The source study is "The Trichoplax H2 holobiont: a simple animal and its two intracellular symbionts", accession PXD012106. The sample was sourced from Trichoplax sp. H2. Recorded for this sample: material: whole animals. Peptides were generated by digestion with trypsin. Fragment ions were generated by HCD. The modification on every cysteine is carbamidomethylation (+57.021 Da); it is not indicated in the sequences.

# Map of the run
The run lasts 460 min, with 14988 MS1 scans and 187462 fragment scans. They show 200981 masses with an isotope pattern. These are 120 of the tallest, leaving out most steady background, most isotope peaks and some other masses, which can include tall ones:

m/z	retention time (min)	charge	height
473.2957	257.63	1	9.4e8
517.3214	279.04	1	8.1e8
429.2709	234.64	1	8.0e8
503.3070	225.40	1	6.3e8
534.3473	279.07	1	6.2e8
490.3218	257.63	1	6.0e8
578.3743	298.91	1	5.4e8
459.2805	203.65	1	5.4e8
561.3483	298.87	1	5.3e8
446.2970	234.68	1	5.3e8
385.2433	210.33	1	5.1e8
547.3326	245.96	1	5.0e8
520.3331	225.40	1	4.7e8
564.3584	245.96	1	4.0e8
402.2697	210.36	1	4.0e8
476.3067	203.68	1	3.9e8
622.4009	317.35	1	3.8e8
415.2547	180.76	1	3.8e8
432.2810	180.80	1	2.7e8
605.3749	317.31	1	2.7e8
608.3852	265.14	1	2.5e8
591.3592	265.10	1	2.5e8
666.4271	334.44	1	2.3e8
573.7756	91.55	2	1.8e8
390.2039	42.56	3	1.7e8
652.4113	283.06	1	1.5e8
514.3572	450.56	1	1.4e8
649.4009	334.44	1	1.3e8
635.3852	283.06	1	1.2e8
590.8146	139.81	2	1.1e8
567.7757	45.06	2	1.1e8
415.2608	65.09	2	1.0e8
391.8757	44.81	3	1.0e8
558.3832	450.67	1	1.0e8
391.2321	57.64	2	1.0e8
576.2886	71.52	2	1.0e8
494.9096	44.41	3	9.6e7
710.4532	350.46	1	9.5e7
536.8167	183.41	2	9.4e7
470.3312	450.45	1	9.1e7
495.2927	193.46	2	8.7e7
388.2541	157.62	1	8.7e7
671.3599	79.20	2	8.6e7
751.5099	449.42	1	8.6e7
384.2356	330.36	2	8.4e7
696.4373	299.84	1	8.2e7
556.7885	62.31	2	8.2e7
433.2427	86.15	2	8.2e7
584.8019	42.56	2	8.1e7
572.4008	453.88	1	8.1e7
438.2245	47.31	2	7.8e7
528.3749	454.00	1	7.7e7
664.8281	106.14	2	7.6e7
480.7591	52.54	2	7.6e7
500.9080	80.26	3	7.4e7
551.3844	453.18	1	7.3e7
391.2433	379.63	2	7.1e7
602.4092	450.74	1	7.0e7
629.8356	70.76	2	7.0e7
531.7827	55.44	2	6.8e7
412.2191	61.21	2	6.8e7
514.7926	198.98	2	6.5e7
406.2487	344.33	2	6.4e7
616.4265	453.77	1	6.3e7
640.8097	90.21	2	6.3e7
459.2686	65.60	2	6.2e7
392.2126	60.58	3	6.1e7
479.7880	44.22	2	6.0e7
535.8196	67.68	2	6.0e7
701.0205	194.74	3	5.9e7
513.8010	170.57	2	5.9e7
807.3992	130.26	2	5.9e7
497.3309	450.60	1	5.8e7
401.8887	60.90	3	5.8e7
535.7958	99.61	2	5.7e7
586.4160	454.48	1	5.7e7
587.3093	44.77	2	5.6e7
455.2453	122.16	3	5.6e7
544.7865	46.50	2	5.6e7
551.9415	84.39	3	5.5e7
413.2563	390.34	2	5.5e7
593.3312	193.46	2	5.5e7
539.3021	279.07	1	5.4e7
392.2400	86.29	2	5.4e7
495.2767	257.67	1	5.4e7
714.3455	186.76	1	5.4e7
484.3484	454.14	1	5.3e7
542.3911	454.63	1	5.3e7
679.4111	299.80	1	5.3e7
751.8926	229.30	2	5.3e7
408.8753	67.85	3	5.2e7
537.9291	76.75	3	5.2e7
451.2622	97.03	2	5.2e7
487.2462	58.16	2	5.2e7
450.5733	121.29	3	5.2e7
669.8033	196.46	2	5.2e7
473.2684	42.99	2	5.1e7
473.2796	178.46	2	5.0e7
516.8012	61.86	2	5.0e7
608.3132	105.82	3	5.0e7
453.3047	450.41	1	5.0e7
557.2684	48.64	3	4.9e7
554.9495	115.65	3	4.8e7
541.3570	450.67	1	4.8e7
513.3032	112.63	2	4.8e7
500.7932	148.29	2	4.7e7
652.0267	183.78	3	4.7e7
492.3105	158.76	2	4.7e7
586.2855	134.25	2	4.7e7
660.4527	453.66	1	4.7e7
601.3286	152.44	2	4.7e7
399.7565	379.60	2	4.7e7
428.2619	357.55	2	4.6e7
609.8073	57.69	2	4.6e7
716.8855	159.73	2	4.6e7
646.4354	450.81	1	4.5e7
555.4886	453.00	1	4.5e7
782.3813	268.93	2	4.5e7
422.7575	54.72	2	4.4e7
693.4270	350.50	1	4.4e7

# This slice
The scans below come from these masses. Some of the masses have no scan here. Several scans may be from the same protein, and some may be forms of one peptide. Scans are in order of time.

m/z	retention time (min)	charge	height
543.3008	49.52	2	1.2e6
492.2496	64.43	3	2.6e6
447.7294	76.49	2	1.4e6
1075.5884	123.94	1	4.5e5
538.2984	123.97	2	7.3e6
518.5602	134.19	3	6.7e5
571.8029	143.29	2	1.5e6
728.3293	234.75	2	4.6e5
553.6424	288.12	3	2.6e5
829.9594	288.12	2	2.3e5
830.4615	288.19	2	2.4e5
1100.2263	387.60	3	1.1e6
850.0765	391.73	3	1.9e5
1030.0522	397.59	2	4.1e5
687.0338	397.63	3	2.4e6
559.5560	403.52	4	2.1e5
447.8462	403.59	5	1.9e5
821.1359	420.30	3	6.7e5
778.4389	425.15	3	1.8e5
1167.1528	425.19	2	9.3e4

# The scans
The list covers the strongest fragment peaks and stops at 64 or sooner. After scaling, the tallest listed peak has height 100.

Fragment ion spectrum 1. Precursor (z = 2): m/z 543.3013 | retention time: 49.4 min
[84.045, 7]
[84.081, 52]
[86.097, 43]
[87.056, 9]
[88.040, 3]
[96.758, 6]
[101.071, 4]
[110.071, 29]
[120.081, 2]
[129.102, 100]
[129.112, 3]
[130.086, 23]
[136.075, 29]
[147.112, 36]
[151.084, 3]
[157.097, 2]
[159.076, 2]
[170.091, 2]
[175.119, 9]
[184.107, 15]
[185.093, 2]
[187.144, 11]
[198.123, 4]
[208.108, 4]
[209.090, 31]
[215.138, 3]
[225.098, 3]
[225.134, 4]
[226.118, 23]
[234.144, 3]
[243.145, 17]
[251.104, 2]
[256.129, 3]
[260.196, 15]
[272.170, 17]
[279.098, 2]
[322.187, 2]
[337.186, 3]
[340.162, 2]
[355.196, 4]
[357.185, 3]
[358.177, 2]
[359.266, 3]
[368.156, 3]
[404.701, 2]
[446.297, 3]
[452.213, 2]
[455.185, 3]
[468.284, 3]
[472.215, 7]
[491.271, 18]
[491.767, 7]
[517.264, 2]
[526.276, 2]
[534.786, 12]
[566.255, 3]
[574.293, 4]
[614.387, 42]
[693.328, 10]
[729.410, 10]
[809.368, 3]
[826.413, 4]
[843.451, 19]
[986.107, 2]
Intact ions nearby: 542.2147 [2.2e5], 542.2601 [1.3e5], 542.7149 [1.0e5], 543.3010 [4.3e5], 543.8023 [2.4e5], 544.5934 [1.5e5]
Peak annotations: 129.102 (y1-18), 84.081 (imm(K-17)), 86.097 (imm(L/I)), 614.387 (y6), 147.112 (y1), 130.086 (y1-17), 226.118 (b2-17), 843.451 (y8), 243.145 (b2), 260.196 (y2), 534.786 (p-17^2+), 729.410 (y7), 87.056 (a1), 472.215 (b4), 355.196 (int PASV), 826.413 (b8), 225.134 (b2-18), 455.185 (b4-17), 359.266 (y3), 88.040 (imm(D)), 809.368 (b8-17), 357.185 (b3), 468.284 (int PASVI), 256.129 (int PAS), 446.297 (y4), 404.701 (b8-18^2+), 340.162 (b3-17), 159.076 (int AS)
Matches:
1. NKNDPASVIK | 0.99
From: Uncharacterized protein (TRIADDRAFT_21030, B3RNW5, Trichoplax adhaerens)

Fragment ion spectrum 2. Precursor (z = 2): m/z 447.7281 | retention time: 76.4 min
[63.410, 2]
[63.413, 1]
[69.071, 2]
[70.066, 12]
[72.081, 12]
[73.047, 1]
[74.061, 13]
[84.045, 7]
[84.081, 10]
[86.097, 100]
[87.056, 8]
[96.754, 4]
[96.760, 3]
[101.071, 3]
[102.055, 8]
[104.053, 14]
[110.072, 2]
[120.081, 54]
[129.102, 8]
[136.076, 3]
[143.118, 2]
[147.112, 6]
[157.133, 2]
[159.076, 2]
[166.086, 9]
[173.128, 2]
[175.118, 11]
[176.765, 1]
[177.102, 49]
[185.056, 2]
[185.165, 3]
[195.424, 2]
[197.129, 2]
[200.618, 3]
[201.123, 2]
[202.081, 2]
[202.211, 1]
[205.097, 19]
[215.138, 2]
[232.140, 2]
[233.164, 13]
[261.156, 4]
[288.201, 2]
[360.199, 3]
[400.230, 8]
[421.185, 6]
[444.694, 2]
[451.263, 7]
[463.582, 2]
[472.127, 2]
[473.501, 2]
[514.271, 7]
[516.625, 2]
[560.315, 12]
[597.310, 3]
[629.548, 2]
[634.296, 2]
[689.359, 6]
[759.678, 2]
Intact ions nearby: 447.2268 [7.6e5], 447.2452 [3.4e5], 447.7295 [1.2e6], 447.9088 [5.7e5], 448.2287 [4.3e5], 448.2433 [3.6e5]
Peak annotations: 86.097 (imm(L/I)), 120.081 (imm(F)), 233.164 (a2), 72.081 (imm(V)), 84.081 (imm(K-17)), 87.056 (imm(N)), 129.102 (y1-18), 147.112 (y1), 421.185 (y3), 261.156 (b2), 634.296 (b5)
Matches:
1. IFNVCNK | 0.55
2. GFEISQGR at M+1 | 0.05
From: Uncharacterized protein (TRIADDRAFT_21030, B3RNW5, Trichoplax adhaerens), if the peptide is right

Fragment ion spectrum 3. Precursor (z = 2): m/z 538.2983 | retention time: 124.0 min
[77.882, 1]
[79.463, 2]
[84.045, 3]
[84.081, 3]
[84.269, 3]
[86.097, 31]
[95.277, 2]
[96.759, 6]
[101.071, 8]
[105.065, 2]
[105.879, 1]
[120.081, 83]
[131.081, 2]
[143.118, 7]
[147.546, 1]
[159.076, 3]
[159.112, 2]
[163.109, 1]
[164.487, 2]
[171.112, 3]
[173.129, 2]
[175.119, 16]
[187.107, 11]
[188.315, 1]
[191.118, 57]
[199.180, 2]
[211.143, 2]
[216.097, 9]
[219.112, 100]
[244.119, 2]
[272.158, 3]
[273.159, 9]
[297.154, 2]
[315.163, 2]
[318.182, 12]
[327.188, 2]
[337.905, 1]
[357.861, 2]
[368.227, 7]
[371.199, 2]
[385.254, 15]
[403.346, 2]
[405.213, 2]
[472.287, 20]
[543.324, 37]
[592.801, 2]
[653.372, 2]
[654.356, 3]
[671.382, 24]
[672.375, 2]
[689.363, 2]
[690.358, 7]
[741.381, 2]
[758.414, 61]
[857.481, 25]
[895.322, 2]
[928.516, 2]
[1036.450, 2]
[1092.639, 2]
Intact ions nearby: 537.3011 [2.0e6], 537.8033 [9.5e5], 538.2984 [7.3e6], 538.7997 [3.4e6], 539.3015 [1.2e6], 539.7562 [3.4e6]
Peak annotations: 219.112 (b2), 120.081 (imm(F)), 758.414 (y7), 191.118 (a2), 543.324 (y5), 86.097 (imm(L/I)), 857.481 (y8), 671.382 (y6), 472.287 (y4), 175.119 (y1), 385.254 (y3), 318.182 (b3), 187.107 (int VS), 216.097 (int SQ), 101.071 (imm(Q)), 368.227 (y3-17), 143.118 (int AV-28), 654.356 (y6-17), 159.076 (int AS), 171.112 (int AV), 84.045 (imm(Q-17)), 928.516 (y9), 327.188 (y6-18^2+), 405.213 (b4), 741.381 (y7-17), 159.112 (int VS-28), 131.081 (int AS-28), 371.199 (y7-17^2+), 315.163 (int VSQ), 653.372 (y6-18), 297.154 (int VSQ-18), 211.143 (int PI)
Matches:
1. FAVSQASPIR | 0.99
From: Uncharacterized protein (TRIADDRAFT_62513, B3SE08, Trichoplax adhaerens)

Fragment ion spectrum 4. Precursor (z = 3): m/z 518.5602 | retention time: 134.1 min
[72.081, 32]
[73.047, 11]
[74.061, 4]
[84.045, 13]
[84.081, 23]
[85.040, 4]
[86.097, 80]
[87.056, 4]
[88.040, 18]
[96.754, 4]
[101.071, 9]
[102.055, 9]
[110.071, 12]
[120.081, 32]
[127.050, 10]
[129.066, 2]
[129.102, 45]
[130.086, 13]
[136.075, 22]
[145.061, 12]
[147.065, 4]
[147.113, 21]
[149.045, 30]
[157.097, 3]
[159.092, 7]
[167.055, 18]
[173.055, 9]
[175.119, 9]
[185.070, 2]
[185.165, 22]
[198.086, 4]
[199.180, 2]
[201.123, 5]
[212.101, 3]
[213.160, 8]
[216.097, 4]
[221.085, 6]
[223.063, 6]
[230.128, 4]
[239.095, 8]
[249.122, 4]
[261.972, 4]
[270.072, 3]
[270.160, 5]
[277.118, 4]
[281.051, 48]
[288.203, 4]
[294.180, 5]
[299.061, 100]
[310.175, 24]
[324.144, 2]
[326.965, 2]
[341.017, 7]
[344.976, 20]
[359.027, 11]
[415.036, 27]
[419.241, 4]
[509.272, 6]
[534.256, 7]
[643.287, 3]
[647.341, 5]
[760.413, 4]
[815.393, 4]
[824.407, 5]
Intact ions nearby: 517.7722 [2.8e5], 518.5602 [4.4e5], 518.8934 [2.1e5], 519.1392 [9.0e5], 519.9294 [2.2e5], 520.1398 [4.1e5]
Peak annotations: 129.102 (y1-18), 72.081 (imm(V)), 310.175 (y2), 84.081 (imm(K-17)), 136.075 (imm(Y)), 147.113 (y1), 88.040 (a1), 84.045 (imm(Q-17)), 130.086 (y1-17), 110.071 (imm(H)), 145.061 (a2), 173.055 (b2), 101.071 (imm(Q)), 159.092 (imm(W)), 74.061 (y1^2+), 815.393 (y6), 270.072 (b3-18)
Matches:
1. DGDQWHVQYDYK | 0.90
From: Uncharacterized protein (TRIADDRAFT_62513, B3SE08, Trichoplax adhaerens)

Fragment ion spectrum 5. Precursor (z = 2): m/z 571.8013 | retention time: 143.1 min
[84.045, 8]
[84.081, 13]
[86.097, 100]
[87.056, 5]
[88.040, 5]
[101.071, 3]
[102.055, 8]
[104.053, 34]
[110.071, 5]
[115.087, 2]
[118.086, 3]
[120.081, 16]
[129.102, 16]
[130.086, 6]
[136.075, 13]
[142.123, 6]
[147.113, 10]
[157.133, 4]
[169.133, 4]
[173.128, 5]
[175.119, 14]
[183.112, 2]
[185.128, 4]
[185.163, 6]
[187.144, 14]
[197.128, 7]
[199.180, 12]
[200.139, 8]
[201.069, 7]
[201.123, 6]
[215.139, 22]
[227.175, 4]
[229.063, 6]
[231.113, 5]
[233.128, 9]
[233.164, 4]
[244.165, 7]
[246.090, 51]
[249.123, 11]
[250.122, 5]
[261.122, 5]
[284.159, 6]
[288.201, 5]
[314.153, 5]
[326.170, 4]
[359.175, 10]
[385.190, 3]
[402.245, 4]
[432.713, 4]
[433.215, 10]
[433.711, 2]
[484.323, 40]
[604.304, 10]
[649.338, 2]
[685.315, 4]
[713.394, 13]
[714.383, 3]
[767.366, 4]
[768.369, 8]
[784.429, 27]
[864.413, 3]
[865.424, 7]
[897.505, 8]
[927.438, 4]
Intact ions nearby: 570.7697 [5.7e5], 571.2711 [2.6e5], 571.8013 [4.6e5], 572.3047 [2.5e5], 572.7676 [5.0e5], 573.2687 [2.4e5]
Peak annotations: 86.097 (imm(L/I)), 246.090 (b2), 484.323 (y4), 104.053 (imm(M)), 784.429 (y7), 175.119 (y1), 713.394 (y6), 359.175 (b3), 897.505 (y8), 197.128 (int PV), 229.063 (b2-17), 88.040 (imm(D)), 288.201 (y2), 87.056 (imm(N)), 157.133 (int IA-28), 185.128 (int IA), 169.133 (int PV-28)
Matches:
1. MNIANDPVLR | 0.99
From: Uncharacterized protein (TRIADDRAFT_62513, B3SE08, Trichoplax adhaerens)

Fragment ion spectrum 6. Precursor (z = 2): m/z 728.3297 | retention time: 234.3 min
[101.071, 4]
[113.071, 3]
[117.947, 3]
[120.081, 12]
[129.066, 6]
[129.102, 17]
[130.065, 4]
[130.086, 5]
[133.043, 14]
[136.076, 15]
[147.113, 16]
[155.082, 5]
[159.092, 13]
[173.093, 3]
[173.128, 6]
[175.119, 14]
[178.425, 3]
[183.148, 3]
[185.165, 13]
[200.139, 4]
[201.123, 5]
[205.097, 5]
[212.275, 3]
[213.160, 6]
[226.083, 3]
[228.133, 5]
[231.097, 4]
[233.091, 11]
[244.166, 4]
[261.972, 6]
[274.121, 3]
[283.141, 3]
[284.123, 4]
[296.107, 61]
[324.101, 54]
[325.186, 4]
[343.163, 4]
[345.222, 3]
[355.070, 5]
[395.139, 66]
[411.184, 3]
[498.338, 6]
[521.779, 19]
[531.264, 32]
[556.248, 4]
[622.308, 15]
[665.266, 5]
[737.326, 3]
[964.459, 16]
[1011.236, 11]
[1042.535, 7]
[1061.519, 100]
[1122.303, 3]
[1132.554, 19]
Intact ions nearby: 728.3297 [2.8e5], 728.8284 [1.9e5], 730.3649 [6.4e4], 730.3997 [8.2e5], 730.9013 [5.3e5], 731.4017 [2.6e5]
Peak annotations: 1061.519 (y9), 395.139 (b3), 296.107 (a2), 324.101 (b2), 531.264 (y9^2+), 1132.554 (y10), 964.459 (y8), 622.308 (y4), 136.076 (imm(Y)), 133.043 (a1), 175.119 (y1), 159.092 (imm(W)), 120.081 (imm(F)), 155.082 (int PG), 228.133 (int GGL), 343.163 (int LDN), 325.186 (int PGGL), 283.141 (int APGG)
Matches:
1. CYAPGGLDNFWR | 0.99
From: Uncharacterized protein (TRIADDRAFT_62513, B3SE08, Trichoplax adhaerens)

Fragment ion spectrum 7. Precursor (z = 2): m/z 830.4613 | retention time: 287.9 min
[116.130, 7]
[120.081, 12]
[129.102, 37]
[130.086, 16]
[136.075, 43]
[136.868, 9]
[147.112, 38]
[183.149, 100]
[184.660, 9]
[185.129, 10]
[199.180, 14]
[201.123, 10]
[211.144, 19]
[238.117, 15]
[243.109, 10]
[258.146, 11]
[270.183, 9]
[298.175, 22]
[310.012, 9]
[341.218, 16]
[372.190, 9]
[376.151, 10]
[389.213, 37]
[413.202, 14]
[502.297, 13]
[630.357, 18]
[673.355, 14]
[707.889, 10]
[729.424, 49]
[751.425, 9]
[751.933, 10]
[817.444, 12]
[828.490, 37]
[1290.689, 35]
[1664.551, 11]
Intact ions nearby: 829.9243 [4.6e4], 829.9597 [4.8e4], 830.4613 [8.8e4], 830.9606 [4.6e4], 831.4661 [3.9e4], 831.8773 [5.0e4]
Peak annotations: 183.149 (int PI-28), 729.424 (y6), 147.112 (y1), 129.102 (y1-18), 389.213 (y3), 828.490 (y7), 1290.689 (y11), 298.175 (int SPI), 211.144 (int PI), 630.357 (y5), 130.086 (y1-17), 341.218 (int VQL), 238.117 (b3-18), 673.355 (int PISDFI), 413.202 (int PISD), 502.297 (y4), 120.081 (imm(F)), 258.146 (y2-17), 201.123 (int IS), 243.109 (int NQ), 372.190 (y3-17)
Matches:
1. ASPISDFIVVQLNQK at M+1 | 0.99
From: Uncharacterized protein (TRIADDRAFT_62513, B3SE08, Trichoplax adhaerens)

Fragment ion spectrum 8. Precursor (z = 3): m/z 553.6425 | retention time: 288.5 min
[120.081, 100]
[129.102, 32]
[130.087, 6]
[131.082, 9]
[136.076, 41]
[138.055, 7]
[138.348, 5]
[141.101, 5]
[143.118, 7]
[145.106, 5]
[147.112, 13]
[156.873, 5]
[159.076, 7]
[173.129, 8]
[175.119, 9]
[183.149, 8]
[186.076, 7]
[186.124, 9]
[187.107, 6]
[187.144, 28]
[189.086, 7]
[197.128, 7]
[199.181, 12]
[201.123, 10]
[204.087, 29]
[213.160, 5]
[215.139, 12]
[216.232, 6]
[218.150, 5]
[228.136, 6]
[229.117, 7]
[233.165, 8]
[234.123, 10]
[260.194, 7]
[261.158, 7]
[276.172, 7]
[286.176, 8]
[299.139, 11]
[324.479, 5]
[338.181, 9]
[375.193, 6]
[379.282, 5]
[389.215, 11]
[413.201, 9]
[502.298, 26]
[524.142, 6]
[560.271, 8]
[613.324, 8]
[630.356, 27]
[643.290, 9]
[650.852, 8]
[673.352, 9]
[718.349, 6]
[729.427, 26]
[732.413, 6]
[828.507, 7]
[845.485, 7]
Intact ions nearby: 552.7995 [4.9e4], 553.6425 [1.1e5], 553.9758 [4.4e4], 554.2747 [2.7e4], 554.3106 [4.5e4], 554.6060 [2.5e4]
Peak annotations: 120.081 (imm(F)), 129.102 (y1-18), 630.356 (y5), 729.427 (y6), 502.298 (y4), 147.112 (y1), 389.215 (y3), 673.352 (int PISDFI), 413.201 (int PISD), 131.082 (a2), 613.324 (y5-17), 560.271 (int PISDF), 159.076 (b2), 130.087 (y1-17), 228.136 (a3), 718.349 (b7)
Matches:
1. ASPISDFIVVQLNQK | 0.99
From: Uncharacterized protein (TRIADDRAFT_62513, B3SE08, Trichoplax adhaerens)

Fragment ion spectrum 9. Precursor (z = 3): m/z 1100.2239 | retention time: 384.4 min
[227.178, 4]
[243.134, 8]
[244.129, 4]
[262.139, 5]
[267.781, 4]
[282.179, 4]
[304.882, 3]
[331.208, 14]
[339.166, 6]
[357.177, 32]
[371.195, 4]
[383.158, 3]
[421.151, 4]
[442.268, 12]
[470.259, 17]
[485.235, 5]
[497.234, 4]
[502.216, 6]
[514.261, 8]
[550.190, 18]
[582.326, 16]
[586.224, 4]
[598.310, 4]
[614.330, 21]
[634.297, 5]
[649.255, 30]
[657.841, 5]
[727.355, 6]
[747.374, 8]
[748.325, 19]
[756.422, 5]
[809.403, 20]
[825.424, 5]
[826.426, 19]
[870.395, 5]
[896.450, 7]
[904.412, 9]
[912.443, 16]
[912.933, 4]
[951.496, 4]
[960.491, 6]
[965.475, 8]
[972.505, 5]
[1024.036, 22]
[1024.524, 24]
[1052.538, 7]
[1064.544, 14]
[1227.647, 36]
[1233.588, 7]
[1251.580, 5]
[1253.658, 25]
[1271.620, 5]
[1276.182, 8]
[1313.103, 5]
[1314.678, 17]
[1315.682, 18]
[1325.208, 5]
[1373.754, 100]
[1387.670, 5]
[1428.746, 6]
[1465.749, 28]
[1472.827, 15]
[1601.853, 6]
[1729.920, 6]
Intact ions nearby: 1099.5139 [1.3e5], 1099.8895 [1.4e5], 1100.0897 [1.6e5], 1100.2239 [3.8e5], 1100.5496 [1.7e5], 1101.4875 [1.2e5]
Peak annotations: 1227.647 (y11), 614.330 (y11^2+), 1315.682 (y12 isotope), 1314.678 (y12), 747.374 (y6), 1052.538 (b10), 896.450 (b8), 960.491 (y8), 657.841 (y12^2+), 634.297 (y5), 497.234 (b4)
Matches:
1. LGYYTQVAGVSDNSDSVILSPGINVLNNCVK at M+2 | 0.90
From: Uncharacterized protein (TRIADDRAFT_62513, B3SE08, Trichoplax adhaerens)

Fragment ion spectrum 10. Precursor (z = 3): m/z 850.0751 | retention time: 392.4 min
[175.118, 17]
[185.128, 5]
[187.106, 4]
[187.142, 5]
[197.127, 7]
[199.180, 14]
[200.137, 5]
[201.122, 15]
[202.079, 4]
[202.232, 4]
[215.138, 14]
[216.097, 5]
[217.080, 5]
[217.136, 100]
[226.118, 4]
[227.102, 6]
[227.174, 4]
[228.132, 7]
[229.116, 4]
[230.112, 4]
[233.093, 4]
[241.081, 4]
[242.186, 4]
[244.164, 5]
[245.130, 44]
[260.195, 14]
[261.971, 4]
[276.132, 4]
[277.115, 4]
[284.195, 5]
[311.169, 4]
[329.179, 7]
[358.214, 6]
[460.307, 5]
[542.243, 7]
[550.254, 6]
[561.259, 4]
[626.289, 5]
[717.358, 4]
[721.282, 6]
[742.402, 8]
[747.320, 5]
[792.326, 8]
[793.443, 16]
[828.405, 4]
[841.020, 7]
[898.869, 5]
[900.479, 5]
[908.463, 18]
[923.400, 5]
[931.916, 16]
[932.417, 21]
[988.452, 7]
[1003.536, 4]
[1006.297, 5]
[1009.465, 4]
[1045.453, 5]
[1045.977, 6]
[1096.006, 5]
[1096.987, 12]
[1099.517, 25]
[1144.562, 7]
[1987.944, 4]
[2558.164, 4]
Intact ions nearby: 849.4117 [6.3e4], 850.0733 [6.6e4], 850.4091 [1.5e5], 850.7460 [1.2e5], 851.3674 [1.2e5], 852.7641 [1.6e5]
Peak annotations: 217.136 (a2), 245.130 (b2), 932.417 (y16^2+ isotope), 908.463 (y8), 931.916 (y16^2+), 793.443 (y7), 201.122 (int SL), 215.138 (int IT), 199.180 (int II-28), 260.195 (y2), 228.132 (int NL), 197.127 (int IT-18), 988.452 (y17^2+), 329.179 (int ITN), 358.214 (b3), 216.097 (int TN), 187.142 (y3^2+), 200.137 (int NL-28), 923.400 (y16-17^2+), 1096.006 (y19^2+), 460.307 (y4), 217.080 (int ES), 227.174 (int II), 242.186 (y2-18), 277.115 (int FE), 311.169 (int ITN-18), 202.079 (int NS)
Matches:
1. MIITNLNQDNSCHVN(deam)GFESLLK | 0.90
From: Uncharacterized protein (TRIADDRAFT_62513, B3SE08, Trichoplax adhaerens)

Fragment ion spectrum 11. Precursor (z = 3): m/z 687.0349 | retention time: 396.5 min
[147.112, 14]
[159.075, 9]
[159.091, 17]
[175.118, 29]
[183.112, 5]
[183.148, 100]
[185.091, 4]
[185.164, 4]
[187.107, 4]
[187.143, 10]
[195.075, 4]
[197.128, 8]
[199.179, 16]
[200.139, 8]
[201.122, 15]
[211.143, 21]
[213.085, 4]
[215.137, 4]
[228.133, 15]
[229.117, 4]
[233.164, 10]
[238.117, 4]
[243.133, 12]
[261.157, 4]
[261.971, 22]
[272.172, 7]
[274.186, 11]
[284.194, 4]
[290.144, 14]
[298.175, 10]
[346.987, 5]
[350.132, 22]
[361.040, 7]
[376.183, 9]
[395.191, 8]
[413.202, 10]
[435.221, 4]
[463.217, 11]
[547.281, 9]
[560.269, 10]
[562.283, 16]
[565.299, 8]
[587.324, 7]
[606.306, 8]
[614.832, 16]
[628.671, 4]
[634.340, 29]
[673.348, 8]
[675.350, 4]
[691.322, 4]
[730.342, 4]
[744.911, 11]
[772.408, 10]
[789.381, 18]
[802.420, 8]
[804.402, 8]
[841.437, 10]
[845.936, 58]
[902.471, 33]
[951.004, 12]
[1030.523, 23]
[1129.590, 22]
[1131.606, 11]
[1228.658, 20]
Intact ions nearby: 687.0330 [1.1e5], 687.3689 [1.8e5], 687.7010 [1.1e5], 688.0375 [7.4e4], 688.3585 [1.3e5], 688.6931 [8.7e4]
Relative to scan 8, this peptide measures about 400.18 Da heavier. The peaks in common include that scan's b2. Shifted by that mass: that scan's y1 to 547.281 (y4 here), y3 to 789.381 (y6 here), y4 to 902.471 (y7 here), y5 to 1030.523 (y8 here), y6 to 1129.590 (y9 here).
Peak annotations: 845.936 (y14^2+), 902.471 (y7), 634.340 (y16^3+), 175.118 (y1), 1030.523 (y8), 1129.590 (y9), 350.132 (int SDF), 1228.658 (y10), 789.381 (y6), 614.832 (y10^2+), 228.133 (a3), 290.144 (y2), 951.004 (y16^2+), 744.911 (y12^2+), 463.217 (int ISDF), 413.202 (int PISD), 560.269 (int PISDF), 298.175 (int SPI), 376.183 (int DFI), 159.075 (b2), 547.281 (y4), 673.348 (int PISDFI), 395.191 (y6^2+), 565.299 (y9^2+), 802.420 (y13^2+), 238.117 (b3-18)
Matches:
1. ASPISDFIVVQLNQKEDR | 0.99
From: Uncharacterized protein (TRIADDRAFT_62513, B3SE08, Trichoplax adhaerens)

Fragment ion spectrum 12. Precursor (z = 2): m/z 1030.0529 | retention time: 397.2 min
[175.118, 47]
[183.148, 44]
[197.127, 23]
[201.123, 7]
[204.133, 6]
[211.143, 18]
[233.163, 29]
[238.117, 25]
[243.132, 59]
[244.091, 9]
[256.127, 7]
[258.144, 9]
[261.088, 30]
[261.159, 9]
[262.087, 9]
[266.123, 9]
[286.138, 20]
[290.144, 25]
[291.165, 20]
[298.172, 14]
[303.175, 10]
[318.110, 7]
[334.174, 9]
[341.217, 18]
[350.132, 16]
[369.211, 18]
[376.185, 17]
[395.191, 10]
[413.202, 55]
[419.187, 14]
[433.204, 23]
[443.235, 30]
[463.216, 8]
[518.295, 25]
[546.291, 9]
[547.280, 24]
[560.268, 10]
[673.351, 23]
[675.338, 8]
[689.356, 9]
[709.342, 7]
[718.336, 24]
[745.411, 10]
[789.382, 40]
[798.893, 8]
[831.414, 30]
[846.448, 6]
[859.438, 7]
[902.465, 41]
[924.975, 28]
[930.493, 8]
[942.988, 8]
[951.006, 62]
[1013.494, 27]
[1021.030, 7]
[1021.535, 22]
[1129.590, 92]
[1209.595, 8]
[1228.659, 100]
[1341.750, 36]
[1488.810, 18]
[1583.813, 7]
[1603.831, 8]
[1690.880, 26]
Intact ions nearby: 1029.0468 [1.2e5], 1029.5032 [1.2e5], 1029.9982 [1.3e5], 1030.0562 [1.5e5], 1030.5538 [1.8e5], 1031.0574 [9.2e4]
Same neutral mass as scan 11, at another charge. The peaks in common include that scan's y1, y2, y4, y6, y7, y9, y10 and y16^2+.
Peak annotations: 1228.659 (y10), 1129.590 (y9), 951.006 (y16^2+), 413.202 (int PISD), 175.118 (y1), 183.148 (int PI-28), 902.465 (y7), 789.382 (y6), 1341.750 (y11), 831.414 (b8), 1013.494 (y8-17), 1690.880 (y14), 290.144 (y2), 238.117 (b3-18), 547.280 (y4), 718.336 (b7), 673.351 (int PISDFI), 1021.535 (p-17^2+), 1488.810 (y12), 369.211 (b4), 211.143 (int PI), 341.217 (a4), 350.132 (int SDF), 419.187 (y3), 298.172 (int SPI), 560.268 (int PISDF), 258.144 (int KE), 930.493 (b9), 1603.831 (y13), 675.338 (y5), 942.988 (b17^2+), 1021.030 (p-18^2+), 256.127 (b3), 201.123 (int IS)
Matches:
1. ASPISDFIVVQLNQKEDR | 0.90
From: Uncharacterized protein (TRIADDRAFT_62513, B3SE08, Trichoplax adhaerens)
Further peaks fit a co-eluting peptide: FLDGIYVSNKETIDAMEI [z=2] - 261.159 (b2), 376.185 (b3), 433.204 (b4), 463.216 (y4), 546.291 (b5)

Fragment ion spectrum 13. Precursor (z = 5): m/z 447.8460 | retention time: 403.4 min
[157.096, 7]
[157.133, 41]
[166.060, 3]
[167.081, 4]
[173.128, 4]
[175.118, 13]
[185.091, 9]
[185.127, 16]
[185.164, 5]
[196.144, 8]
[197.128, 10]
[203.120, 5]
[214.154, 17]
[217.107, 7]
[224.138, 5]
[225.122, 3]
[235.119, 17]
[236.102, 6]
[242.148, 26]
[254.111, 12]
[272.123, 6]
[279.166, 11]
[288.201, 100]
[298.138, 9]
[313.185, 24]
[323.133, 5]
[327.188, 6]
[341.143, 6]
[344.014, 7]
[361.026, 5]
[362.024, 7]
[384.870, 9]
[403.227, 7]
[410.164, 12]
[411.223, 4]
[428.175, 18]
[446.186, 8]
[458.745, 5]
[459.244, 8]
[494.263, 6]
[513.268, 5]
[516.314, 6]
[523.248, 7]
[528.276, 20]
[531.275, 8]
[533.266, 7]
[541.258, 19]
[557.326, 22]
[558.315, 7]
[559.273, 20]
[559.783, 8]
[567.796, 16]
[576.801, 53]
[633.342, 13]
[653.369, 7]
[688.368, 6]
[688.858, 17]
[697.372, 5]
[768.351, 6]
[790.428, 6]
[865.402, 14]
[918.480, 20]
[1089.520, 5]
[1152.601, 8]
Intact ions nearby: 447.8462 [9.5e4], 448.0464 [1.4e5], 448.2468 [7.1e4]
Peak annotations: 288.201 (y2), 576.801 (y10^2+), 157.133 (int AI-28), 242.148 (int IQ), 313.185 (int AIQ), 528.276 (y9^2+), 559.273 (b6), 918.480 (y8), 541.258 (b6-18), 428.175 (b5-18), 688.858 (y12-17^2+), 235.119 (int PH), 214.154 (int IQ-28), 185.127 (int AI), 567.796 (y10-18^2+), 633.342 (y11^2+), 175.118 (y1), 254.111 (b3-18), 384.870 (y10^3+), 185.091 (b2), 531.275 (a6), 1152.601 (y10), 446.186 (b5), 459.244 (int AHHL), 653.369 (y5), 403.227 (y3), 157.096 (a2), 327.188 (y5^2+), 688.368 (y12-18^2+), 272.123 (b3), 341.143 (b4-18), 516.314 (y4), 790.428 (y6), 697.372 (y12^2+), 167.081 (b2-18)
Matches:
1. SPSSSLVAIQIPHGAHHLDLR | 0.99
From: Uncharacterized protein (TRIADDRAFT_21030, B3RNW5, Trichoplax adhaerens)

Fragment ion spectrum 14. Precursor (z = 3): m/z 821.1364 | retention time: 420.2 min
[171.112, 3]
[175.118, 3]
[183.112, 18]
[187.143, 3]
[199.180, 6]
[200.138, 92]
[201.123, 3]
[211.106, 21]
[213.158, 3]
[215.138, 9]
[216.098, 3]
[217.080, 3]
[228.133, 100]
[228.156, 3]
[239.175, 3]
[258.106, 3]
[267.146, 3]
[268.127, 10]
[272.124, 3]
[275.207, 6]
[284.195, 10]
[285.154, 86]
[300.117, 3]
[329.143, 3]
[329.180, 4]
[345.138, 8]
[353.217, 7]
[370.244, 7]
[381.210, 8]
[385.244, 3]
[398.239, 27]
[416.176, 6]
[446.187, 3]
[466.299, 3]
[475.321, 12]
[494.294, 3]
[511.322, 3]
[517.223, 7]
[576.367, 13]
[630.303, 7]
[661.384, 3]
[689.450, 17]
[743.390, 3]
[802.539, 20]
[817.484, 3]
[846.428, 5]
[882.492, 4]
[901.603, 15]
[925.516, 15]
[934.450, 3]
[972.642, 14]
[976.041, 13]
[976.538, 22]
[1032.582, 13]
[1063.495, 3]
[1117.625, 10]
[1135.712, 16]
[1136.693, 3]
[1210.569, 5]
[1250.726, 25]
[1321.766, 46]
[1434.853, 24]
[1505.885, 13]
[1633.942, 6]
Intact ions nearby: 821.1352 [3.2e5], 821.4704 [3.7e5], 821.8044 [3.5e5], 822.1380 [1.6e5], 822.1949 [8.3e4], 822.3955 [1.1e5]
Peak annotations: 228.133 (b2), 200.138 (a2), 285.154 (b3), 1321.766 (y12), 398.239 (b4), 1250.726 (y11), 1434.853 (y13), 976.538 (y18^2+ isotope), 211.106 (b2-17), 802.539 (y7), 183.112 (int SL-18), 689.450 (y6), 1135.712 (y10), 901.603 (y8), 925.516 (y17^2+), 972.642 (y9), 1505.885 (y14), 1032.582 (y19^2+), 576.367 (y5), 976.041 (y18^2+), 475.321 (y4), 284.195 (int LGL), 1117.625 (y21^2+), 268.127 (b3-17), 215.138 (int LT), 345.138 (int SEQ), 381.210 (b4-17), 370.244 (a4), 416.176 (int SEQA), 275.207 (y2), 1633.942 (y15), 385.244 (int GLLT), 267.146 (b3-18), 217.080 (int SE), 201.123 (int SL), 446.187 (int TSEQ), 661.384 (y12^2+), 494.294 (b5-17), 511.322 (b5), 258.106 (int EQ), 329.143 (int EQA), 171.112 (int LG), 187.143 (int LT-28), 817.484 (y15^2+), 213.158 (int VL)
Matches:
1. NLGLLTSEQALADYAVLLTSLKK | 0.99
From: Uncharacterized protein (TRIADDRAFT_21030, B3RNW5, Trichoplax adhaerens)

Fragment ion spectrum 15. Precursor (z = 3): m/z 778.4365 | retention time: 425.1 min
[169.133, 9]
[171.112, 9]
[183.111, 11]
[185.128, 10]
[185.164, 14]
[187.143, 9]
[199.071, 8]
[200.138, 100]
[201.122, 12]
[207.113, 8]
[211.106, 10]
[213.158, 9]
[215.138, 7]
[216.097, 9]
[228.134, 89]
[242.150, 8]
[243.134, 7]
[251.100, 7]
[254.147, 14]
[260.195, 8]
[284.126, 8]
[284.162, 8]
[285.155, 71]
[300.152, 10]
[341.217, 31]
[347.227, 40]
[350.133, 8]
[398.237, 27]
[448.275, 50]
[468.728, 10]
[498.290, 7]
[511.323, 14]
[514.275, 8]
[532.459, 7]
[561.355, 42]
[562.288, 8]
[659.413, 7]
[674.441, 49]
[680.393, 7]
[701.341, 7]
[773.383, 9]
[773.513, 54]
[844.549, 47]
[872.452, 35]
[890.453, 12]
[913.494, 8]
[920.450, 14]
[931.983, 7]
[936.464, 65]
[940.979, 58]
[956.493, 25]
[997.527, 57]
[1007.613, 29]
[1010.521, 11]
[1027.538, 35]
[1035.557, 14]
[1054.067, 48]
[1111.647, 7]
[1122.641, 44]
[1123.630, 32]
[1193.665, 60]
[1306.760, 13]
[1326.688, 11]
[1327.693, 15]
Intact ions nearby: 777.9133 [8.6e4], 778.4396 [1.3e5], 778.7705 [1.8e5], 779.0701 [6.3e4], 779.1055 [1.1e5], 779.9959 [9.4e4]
Compared with scan 14, the neutral mass is about 128.10 Da lighter. The peaks in common include that scan's b2, b3, b4 and b5. Shifted by that mass: that scan's y4 to 347.227 (y3 here), y5 to 448.275 (y4 here), y6 to 561.355 (y5 here), y7 to 674.441 (y6 here), y8 to 773.513 (y7 here).
Peak annotations: 200.138 (a2), 228.134 (b2), 285.155 (b3), 1193.665 (y11), 773.513 (y7), 448.275 (y4), 674.441 (y6), 844.549 (y8), 1122.641 (y10), 561.355 (y5), 347.227 (y3), 1027.538 (b10), 1007.613 (y9), 398.237 (b4), 956.493 (b9), 1327.693 (b13 isotope), 185.164 (int VL-28), 511.323 (b5), 1306.760 (y12), 201.122 (int SL), 1010.521 (b10-17), 183.111 (int SL-18), 1326.688 (b13), 300.152 (int LAD), 185.128 (int AL), 211.106 (b2-17), 187.143 (int LT-28), 171.112 (int LG), 213.158 (int VL), 350.133 (int ADY), 260.195 (y2), 215.138 (int LT), 680.393 (y13-18^2+)
Matches:
1. NLGLLTSEQALADYAVLLTSLK | 0.99
From: Uncharacterized protein (TRIADDRAFT_21030, B3RNW5, Trichoplax adhaerens)

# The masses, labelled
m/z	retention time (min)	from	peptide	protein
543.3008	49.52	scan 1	NKNDPASVIK	Uncharacterized protein (B3RNW5)
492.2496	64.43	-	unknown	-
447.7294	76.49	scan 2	IFNVCNK (uncertain)	Uncharacterized protein (B3RNW5), if the peptide is right
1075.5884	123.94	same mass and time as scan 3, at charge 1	FAVSQASPIR	Uncharacterized protein (B3SE08)
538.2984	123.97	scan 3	FAVSQASPIR	Uncharacterized protein (B3SE08)
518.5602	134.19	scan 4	DGDQWHVQYDYK	Uncharacterized protein (B3SE08)
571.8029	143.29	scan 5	MNIANDPVLR	Uncharacterized protein (B3SE08)
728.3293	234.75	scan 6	CYAPGGLDNFWR	Uncharacterized protein (B3SE08)
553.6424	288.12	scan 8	ASPISDFIVVQLNQK	Uncharacterized protein (B3SE08)
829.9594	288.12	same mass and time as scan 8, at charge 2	ASPISDFIVVQLNQK	Uncharacterized protein (B3SE08)
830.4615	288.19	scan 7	ASPISDFIVVQLNQK at M+1	Uncharacterized protein (B3SE08)
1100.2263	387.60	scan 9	LGYYTQVAGVSDNSDSVILSPGINVLNNCVK at M+2	Uncharacterized protein (B3SE08)
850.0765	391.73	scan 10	MIITNLNQDNSCHVN(deam)GFESLLK	Uncharacterized protein (B3SE08)
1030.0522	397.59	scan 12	ASPISDFIVVQLNQKEDR	Uncharacterized protein (B3SE08)
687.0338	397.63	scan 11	ASPISDFIVVQLNQKEDR	Uncharacterized protein (B3SE08)
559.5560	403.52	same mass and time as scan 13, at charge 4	SPSSSLVAIQIPHGAHHLDLR	Uncharacterized protein (B3RNW5)
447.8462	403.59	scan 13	SPSSSLVAIQIPHGAHHLDLR	Uncharacterized protein (B3RNW5)
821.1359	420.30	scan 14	NLGLLTSEQALADYAVLLTSLKK	Uncharacterized protein (B3RNW5)
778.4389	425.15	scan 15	NLGLLTSEQALADYAVLLTSLK	Uncharacterized protein (B3RNW5)
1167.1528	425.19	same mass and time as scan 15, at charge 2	NLGLLTSEQALADYAVLLTSLK	Uncharacterized protein (B3RNW5)

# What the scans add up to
- Scans 1, 13, 14 and 15: 4 peptides of Uncharacterized protein (TRIADDRAFT_21030, B3RNW5, Trichoplax adhaerens). These scans cover residues 122-144, 422-442 and 445-454 of its 469 residues. Scan 2 may belong here too.
- Scans 3, 4, 5, 6, 7, 8, 9, 10, 11 and 12: 8 peptides of Uncharacterized protein (TRIADDRAFT_62513, B3SE08, Trichoplax adhaerens). These scans cover residues 1-22, 91-121, 133-144, 151-170 and 278-307 of its 657 residues.